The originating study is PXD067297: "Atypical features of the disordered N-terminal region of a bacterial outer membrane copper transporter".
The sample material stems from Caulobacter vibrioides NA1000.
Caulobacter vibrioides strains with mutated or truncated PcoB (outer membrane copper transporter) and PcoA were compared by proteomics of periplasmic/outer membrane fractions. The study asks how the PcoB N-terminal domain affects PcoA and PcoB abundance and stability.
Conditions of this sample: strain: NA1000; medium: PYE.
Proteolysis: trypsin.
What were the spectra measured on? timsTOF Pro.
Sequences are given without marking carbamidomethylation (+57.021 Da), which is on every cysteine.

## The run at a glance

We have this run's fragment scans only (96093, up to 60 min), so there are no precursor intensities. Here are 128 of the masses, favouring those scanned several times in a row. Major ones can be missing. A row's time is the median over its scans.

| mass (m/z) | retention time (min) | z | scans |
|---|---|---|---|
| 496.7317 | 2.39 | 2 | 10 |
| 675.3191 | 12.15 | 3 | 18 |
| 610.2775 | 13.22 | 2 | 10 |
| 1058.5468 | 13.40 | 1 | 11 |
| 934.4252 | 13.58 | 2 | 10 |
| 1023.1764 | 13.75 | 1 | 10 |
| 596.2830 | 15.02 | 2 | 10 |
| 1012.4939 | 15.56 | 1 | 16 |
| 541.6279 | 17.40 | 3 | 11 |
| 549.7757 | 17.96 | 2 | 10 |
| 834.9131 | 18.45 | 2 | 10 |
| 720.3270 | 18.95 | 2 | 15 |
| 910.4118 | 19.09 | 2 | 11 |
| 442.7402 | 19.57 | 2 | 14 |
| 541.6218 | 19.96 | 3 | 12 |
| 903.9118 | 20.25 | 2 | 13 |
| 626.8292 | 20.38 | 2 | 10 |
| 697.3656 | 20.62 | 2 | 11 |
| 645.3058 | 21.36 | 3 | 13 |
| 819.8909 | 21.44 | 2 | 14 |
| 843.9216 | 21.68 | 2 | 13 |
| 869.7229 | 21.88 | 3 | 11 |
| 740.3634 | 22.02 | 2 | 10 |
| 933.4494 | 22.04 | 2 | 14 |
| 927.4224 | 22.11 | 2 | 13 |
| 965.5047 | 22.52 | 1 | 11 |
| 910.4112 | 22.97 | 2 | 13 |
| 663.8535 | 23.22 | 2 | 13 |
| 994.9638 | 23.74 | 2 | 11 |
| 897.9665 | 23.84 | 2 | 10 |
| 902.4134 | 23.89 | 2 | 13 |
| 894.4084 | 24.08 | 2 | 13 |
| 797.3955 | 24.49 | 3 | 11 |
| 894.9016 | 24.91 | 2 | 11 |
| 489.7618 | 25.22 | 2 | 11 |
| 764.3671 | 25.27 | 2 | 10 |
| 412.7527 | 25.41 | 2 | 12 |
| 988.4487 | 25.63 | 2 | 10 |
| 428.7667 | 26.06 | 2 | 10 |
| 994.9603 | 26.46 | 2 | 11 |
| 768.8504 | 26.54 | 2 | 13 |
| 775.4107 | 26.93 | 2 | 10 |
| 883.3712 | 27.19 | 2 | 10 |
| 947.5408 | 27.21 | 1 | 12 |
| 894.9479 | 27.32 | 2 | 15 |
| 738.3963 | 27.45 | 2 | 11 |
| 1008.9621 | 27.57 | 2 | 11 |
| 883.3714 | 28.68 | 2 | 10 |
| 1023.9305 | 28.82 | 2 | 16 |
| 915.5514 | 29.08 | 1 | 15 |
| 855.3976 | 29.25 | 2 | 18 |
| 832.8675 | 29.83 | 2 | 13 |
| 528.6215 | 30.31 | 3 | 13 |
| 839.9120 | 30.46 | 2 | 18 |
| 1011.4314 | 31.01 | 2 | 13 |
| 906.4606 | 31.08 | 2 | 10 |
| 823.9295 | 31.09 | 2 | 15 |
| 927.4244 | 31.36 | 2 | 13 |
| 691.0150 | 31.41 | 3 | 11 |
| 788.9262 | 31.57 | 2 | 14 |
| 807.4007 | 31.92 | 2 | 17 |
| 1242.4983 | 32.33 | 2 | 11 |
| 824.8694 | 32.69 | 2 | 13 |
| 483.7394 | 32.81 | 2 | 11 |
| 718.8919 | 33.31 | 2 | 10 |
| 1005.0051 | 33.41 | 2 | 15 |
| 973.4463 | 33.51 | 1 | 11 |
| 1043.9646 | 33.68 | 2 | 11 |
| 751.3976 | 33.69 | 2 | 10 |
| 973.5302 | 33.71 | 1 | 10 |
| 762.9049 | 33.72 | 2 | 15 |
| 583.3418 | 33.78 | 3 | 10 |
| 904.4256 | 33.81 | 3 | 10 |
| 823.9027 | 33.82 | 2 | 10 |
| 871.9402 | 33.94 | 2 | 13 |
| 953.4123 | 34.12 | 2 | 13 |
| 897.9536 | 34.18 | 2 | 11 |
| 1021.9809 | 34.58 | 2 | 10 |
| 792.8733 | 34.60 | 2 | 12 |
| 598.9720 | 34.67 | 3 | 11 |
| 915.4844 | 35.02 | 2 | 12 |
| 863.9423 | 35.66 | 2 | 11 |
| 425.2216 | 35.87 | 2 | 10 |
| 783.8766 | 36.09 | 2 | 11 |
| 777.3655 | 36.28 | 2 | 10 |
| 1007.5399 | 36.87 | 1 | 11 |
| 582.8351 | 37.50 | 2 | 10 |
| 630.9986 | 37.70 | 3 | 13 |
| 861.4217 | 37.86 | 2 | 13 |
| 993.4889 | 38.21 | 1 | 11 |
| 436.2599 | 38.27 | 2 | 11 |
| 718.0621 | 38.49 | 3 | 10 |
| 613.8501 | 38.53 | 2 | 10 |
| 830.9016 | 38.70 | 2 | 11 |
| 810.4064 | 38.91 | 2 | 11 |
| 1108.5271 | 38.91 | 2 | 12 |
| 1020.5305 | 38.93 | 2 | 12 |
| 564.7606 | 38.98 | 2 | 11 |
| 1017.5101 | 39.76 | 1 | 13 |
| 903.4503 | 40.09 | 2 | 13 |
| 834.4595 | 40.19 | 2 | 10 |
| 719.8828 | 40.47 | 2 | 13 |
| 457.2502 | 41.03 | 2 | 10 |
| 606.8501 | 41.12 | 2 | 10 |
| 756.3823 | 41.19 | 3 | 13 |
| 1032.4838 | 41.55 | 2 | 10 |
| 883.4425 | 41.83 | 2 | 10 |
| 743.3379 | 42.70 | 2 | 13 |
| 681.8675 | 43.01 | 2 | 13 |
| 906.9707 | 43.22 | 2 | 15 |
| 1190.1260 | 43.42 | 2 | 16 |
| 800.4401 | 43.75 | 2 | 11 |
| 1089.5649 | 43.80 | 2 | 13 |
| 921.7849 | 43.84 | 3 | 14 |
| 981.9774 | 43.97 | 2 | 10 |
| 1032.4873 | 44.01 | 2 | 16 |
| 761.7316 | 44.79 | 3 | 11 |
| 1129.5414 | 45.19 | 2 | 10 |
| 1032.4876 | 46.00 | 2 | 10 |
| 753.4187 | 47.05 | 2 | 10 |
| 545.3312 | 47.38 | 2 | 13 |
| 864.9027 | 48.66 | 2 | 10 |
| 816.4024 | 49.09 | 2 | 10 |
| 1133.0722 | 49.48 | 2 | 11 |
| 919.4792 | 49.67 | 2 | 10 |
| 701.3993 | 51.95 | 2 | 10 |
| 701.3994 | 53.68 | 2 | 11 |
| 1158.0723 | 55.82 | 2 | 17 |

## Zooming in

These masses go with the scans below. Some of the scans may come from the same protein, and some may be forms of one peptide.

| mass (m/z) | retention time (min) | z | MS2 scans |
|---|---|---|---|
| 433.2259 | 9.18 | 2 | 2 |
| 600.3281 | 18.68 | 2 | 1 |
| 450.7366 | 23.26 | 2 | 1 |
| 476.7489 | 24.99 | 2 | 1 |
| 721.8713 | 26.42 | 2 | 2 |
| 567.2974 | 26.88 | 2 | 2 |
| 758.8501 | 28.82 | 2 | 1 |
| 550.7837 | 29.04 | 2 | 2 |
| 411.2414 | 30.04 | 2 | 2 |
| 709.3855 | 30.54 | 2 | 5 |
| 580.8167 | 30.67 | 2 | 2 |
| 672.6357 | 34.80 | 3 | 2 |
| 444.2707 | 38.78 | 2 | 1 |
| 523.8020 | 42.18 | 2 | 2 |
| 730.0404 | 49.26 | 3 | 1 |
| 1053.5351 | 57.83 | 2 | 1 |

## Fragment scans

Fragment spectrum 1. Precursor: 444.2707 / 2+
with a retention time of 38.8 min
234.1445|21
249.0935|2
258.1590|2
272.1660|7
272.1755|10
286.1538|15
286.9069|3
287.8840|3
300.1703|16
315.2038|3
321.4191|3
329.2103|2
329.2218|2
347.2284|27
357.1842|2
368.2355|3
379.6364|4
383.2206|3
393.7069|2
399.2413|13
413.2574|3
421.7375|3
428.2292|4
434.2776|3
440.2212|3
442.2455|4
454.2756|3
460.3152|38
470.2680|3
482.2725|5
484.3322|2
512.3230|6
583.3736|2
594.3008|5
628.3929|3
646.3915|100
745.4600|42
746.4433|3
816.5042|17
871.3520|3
Hits:
* AAVWLLSK [near certain, 99%]
Ion assignments:
y_2 234.1445
y_3 347.2284
y_4 460.3152
y_5 646.3915
y_6 745.4600
y_7 816.5042
b_4 428.2292
y_3-H2O 329.2218
int(VW-CO) 258.1590
int(WL-CO) 272.1755
int(VW) 286.1538
int(WL) 300.1703
int(VWL) 399.2413
int(WLL) 413.2574
int(VWLL) 512.3230

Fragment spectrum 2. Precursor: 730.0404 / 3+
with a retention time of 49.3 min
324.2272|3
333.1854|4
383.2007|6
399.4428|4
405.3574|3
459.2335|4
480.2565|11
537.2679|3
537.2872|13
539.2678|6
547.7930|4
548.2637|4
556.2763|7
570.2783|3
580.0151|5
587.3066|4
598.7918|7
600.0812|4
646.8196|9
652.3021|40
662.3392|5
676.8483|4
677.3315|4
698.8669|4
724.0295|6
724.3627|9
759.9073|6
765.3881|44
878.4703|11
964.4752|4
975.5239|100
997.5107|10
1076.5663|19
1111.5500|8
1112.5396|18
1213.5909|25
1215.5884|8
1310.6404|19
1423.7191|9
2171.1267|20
Hits:
* SNSIHPTFIDTPILDGFSAR [near certain, 99%]
Ion assignments:
y_3 333.1854
y_4 480.2565
y_5 537.2872
y_6 652.3021
y_7 765.3881
y_7^2 383.2007
y_8 878.4703
y_9 975.5239
y_10 1076.5663
b_5 539.2678
b_9 997.5107
b_10 1112.5396
b_11 1213.5909
b_12 1310.6404
b_13 1423.7191
y_11-H2O^2 587.3066
b_10-NH3^2 548.2637
b_11-NH3^2 598.7918
b_12-H2O^2 646.8196
b_14-H2O^2 759.9073
prec-H2O^3 724.0295
prec-NH3^3 724.3627
int(PIL) 324.2272

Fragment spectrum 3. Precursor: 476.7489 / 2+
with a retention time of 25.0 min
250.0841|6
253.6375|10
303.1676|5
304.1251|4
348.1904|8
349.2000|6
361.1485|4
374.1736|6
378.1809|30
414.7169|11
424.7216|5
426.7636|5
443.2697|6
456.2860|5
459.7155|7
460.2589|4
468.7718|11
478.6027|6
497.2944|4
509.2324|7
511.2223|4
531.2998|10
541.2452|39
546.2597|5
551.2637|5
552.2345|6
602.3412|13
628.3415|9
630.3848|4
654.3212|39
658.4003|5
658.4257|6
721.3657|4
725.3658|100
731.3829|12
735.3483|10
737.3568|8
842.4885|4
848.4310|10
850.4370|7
Hits:
* NIALYCAK [near certain, 99%]
Ion assignments:
y_3 378.1809
y_4 541.2452
y_5 654.3212
y_6 725.3658
b_6 735.3483
int(ALY) 348.1904

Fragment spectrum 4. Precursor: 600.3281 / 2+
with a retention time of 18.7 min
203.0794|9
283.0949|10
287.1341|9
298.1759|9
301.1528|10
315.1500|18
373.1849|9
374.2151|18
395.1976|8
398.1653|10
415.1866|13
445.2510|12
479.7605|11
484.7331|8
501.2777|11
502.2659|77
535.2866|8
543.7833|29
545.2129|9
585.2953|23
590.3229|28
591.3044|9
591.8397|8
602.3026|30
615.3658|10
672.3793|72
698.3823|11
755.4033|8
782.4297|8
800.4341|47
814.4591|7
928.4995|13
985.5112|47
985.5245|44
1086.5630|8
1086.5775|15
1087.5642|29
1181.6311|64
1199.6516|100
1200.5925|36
Hits:
* ITGGAQGLGAAAGR [near certain, 99%]
Ion assignments:
y_4 374.2151
y_5 445.2510
y_6 502.2659
y_7 615.3658
y_8 672.3793
y_9 800.4341
y_11 928.4995
y_12 985.5112
y_13 1086.5630
y_13^2 543.7833
b_7 585.2953
b_8 698.3823
b_9 755.4033
prec 1199.6516
int(TGGA) 287.1341

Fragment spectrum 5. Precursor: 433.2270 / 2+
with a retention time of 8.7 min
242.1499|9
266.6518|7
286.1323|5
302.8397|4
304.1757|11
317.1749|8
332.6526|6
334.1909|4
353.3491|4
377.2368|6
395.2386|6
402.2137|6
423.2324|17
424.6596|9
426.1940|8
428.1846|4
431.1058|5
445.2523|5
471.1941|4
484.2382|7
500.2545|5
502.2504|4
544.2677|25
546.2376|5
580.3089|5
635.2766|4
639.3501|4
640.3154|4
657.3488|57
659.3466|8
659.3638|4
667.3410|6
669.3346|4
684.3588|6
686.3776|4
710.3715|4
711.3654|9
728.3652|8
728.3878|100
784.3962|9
Hits:
* HALTHMR [near certain, 99%]
Ion assignments:
y_4 544.2677
y_5 657.3488
y_6 728.3878
b_4 423.2324
y_3-NH3 426.1940
y_5-H2O 639.3501
y_5-NH3 640.3154
y_6-H2O 710.3715
y_6-NH3 711.3654
b_3-H2O 304.1757
a_4 395.2386

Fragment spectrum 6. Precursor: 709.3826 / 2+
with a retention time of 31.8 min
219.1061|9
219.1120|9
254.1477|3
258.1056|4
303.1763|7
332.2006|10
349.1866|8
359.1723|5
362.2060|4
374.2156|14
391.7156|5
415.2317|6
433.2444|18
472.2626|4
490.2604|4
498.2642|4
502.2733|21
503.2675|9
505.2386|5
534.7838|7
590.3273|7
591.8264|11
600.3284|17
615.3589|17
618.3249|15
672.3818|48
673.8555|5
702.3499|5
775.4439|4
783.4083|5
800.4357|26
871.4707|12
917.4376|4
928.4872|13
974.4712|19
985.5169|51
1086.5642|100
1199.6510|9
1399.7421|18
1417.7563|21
Compared with scan 4, this peptide measures about 218.11 Da heavier. Recurring here: scan 4's y_4, y_6, y_7, y_8, y_9, y_11, y_12 and y_13.
Hits:
* AFITGGAQGLGAAAGR [near certain, 99%]
Ion assignments:
y_3 303.1763
y_4 374.2156
y_6 502.2733
y_7 615.3589
y_8 672.3818
y_9 800.4357
y_10 871.4707
y_11 928.4872
y_12 985.5169
y_13 1086.5642
y_14 1199.6510
y_14^2 600.3284
y_15^2 673.8555
b_2 219.1120
b_3 332.2006
b_4 433.2444
b_5 490.2604
b_7 618.3249
y_9-NH3 783.4083
y_13-H2O^2 534.7838
y_14-NH3^2 591.8264
b_4-H2O 415.2317
b_5-H2O 472.2626
a_7 590.3273
prec 1417.7563
int(FIT) 362.2060

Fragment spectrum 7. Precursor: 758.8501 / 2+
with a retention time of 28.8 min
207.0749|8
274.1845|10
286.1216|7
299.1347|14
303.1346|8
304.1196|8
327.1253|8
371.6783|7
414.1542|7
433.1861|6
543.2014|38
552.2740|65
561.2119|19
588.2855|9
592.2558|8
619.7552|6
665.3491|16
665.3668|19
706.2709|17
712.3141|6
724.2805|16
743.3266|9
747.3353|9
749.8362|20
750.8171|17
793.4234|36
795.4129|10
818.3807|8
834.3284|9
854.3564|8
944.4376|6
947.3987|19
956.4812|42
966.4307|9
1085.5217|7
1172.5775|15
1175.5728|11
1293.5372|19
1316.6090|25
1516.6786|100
Hits:
* EAGSSEYQIYDVR [near certain, 99%]
Ion assignments:
y_2 274.1845
y_4 552.2740
y_5 665.3668
y_6 793.4234
y_7 956.4812
y_8 1085.5217
y_9 1172.5775
y_11 1316.6090
b_6 561.2119
b_7 724.2805
b_4-H2O 327.1253
b_5-H2O 414.1542
b_6-H2O 543.2014
b_7-H2O 706.2709
b_8-H2O 834.3284
b_9-H2O 947.3987
prec-H2O^2 749.8362
prec 1516.6786

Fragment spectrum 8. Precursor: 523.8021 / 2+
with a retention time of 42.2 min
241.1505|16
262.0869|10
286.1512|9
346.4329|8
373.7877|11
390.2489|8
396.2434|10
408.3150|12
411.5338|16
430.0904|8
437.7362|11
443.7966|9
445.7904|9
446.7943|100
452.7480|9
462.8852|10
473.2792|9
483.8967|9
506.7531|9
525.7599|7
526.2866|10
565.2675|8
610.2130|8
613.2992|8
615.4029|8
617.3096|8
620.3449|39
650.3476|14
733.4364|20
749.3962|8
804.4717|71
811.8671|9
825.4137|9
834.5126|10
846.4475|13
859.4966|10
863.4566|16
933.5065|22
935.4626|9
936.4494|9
Hits:
* IEALFQLGR [near certain, 99%]
Ion assignments:
y_4 473.2792
y_5 620.3449
y_6 733.4364
y_7 804.4717
y_8 933.5065

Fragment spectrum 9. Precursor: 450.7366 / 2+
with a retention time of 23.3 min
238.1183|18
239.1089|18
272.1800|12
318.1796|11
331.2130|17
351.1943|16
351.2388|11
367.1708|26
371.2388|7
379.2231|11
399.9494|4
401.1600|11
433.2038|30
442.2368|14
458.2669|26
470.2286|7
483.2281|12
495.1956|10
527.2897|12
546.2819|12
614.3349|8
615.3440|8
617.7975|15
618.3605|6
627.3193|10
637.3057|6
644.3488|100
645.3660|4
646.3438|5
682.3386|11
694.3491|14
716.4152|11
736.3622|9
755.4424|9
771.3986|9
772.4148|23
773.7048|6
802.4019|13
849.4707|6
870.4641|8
Hits:
* QQWSVPR [near certain, 98%]
Ion assignments:
y_3 371.2388
y_4 458.2669
y_5 644.3488
y_6 772.4148
y_5-NH3 627.3193

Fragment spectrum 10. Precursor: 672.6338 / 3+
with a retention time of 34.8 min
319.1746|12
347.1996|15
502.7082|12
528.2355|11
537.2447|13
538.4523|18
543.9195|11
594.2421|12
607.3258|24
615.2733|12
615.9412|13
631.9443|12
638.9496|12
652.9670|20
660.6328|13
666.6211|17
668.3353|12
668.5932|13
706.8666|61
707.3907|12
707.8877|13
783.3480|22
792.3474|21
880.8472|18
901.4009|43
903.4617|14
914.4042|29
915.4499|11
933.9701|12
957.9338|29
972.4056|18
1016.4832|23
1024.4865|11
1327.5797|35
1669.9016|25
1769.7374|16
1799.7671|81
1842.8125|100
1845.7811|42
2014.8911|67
Hits: no reliable match

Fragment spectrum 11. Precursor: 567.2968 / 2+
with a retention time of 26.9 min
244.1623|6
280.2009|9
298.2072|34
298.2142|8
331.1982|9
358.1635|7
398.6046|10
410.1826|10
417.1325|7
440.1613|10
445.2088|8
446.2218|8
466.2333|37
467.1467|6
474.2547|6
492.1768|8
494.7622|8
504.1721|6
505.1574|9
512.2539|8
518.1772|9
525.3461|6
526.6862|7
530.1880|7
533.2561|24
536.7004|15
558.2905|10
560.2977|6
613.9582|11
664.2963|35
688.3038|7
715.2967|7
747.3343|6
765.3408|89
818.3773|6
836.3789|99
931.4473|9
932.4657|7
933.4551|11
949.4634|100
Hits:
* AILATMSDSPK [near certain, 99%]
Ion assignments:
y_2 244.1623
y_3 331.1982
y_4 446.2218
y_5 533.2561
y_6 664.2963
y_7 765.3408
y_8 836.3789
y_9 949.4634
b_3 298.2142
y_7-H2O 747.3343
y_8-H2O 818.3773
y_8-NH3^2 410.1826
y_9-H2O 931.4473
y_9-H2O^2 466.2333
b_3-H2O 280.2009
prec-H2O^2 558.2905

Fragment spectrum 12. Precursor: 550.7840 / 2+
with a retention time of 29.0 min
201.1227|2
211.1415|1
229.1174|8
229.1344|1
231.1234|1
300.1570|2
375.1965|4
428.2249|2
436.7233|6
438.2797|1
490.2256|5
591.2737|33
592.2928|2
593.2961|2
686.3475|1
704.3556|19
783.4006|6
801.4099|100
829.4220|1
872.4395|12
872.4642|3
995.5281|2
Hits:
* DLAPLTDAER [near certain, 99%]
Ion assignments:
y_3 375.1965
y_4 490.2256
y_5 591.2737
y_6 704.3556
y_7 801.4099
y_8 872.4395
y_8^2 436.7233
b_2 229.1174
b_3 300.1570
y_6-H2O 686.3475
y_7-H2O 783.4006
a_2 201.1227
int(PL) 211.1415

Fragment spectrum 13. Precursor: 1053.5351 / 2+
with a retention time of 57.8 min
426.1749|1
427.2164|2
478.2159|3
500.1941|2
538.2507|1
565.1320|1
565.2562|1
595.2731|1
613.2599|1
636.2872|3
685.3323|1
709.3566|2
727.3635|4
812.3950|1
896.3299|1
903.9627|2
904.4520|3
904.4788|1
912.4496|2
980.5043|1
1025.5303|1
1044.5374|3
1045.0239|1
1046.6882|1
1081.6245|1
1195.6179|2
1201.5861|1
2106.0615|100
Hits:
* IGEPTDIANAVLYLASDESK [very likely, 90%]
Ion assignments:
y_4 478.2159
y_5 565.2562
y_6 636.2872
y_9 1025.5303
y_11 1195.6179
y_17^2 903.9627
b_6-H2O 595.2731
prec-H2O^2 1044.5374
prec-NH3^2 1045.0239
prec 2106.0615

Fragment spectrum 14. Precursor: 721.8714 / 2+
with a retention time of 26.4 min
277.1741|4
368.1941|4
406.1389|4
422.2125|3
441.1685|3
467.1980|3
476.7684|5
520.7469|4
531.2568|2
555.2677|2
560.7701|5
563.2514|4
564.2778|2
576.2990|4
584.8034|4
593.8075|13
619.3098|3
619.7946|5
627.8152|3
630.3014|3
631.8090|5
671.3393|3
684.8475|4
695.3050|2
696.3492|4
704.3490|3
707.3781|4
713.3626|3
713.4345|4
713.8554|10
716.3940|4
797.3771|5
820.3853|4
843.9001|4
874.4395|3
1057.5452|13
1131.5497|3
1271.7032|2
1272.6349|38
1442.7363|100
Hits:
* GLSQGGEVHFNGIK [toss-up, 60%]
Ion assignments:
y_10 1057.5452
y_12 1272.6349
y_12-H2O^2 627.8152
y_13-NH3^2 684.8475
b_4-H2O 368.1941
prec-NH3^2 713.3626
prec 1442.7363

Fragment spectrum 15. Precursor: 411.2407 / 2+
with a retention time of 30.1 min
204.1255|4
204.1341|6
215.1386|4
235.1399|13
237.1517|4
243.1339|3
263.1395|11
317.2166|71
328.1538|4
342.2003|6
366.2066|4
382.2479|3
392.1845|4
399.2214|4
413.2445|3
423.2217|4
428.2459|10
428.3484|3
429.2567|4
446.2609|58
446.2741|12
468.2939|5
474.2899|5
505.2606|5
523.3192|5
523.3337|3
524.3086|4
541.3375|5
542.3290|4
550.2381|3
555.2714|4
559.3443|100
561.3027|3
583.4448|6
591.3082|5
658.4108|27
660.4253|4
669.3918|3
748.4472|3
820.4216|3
Hits:
* YVIELGK [near certain, 99%]
Ion assignments:
y_2 204.1341
y_3 317.2166
y_4 446.2609
y_5 559.3443
y_6 658.4108
b_2 263.1395
b_4 505.2606
y_4-H2O 428.2459
y_5-H2O 541.3375
a_2 235.1399
int(IE-CO) 215.1386
int(IE) 243.1339
int(VIE) 342.2003

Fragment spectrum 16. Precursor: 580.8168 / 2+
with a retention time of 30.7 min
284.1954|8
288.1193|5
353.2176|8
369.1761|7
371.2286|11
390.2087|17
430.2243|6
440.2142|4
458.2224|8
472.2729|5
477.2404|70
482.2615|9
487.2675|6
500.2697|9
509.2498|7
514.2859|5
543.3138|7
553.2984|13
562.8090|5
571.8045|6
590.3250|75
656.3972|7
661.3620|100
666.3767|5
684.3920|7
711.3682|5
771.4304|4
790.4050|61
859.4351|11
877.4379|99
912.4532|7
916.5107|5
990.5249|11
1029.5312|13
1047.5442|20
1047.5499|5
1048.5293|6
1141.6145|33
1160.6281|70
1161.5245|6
Hits:
* LGLSEALSSQR [near certain, 99%]
Ion assignments:
y_3 390.2087
y_4 477.2404
y_5 590.3250
y_6 661.3620
y_7 790.4050
y_8 877.4379
y_9 990.5249
y_10 1047.5442
b_3 284.1954
b_4 371.2286
b_5 500.2697
b_7 684.3920
b_8 771.4304
y_10-H2O 1029.5312
b_4-H2O 353.2176
b_5-H2O 482.2615
b_6-H2O 553.2984
b_7-H2O 666.3767
a_5 472.2729
a_7 656.3972
prec 1160.6281
int(SEA) 288.1193

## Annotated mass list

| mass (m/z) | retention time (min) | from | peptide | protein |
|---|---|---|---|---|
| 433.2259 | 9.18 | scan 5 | HALTHMR | D-xylose 1-dehydrogenase (A0A0H3C5H2) |
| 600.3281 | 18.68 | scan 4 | ITGGAQGLGAAAGR | D-xylose 1-dehydrogenase (A0A0H3C5H2) |
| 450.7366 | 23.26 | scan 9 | QQWSVPR | Uncharacterized protein (A0A0H3CB71) |
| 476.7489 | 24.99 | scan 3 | NIALYCAK | D-xylose 1-dehydrogenase (A0A0H3C5H2) |
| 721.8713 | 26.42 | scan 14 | GLSQGGEVHFNGIK (uncertain) | ABC membrane transporter, periplasmic component (A0A0H3C9P7), if the peptide is right |
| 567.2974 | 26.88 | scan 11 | AILATMSDSPK | Uncharacterized protein (A0A0H3CB71) |
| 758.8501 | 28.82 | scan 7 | EAGSSEYQIYDVR | Uncharacterized protein (A0A0H3CB71) |
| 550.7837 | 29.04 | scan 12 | DLAPLTDAER | sufE |
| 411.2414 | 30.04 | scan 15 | YVIELGK | sufE |
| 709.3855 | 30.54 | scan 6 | AFITGGAQGLGAAAGR | D-xylose 1-dehydrogenase (A0A0H3C5H2) |
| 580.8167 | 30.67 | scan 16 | LGLSEALSSQR | sufE |
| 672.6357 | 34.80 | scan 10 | unknown | - |
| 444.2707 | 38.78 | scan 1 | AAVWLLSK | D-xylose 1-dehydrogenase (A0A0H3C5H2) |
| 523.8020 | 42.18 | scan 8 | IEALFQLGR | Tat pathway signal sequence domain protein (A0A0H3ID02) |
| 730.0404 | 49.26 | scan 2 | SNSIHPTFIDTPILDGFSAR | D-xylose 1-dehydrogenase (A0A0H3C5H2) |
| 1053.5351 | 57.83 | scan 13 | IGEPTDIANAVLYLASDESK | D-xylose 1-dehydrogenase (A0A0H3C5H2) |

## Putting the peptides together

- Scans 1, 2, 3, 4, 5, 6 and 13: 7 peptides of D-xylose 1-dehydrogenase (CCNA_00246, A0A0H3C5H2). These scans cover residues 13-28, 130-136, 166-181, 188-207 and 226-245 of its 261 residues.
- Scans 7, 9 and 11: 3 peptides of Uncharacterized protein (CCNA_03014, A0A0H3CB71). These scans cover residues 127-137, 238-244 and 251-263 of its 297 residues.
- Scans 12, 15 and 16: 3 peptides of Cysteine desulfurase subunit SufE (sufE, A0A0H3C7C1). These scans cover residues 28-44 and 111-121 of its 141 residues.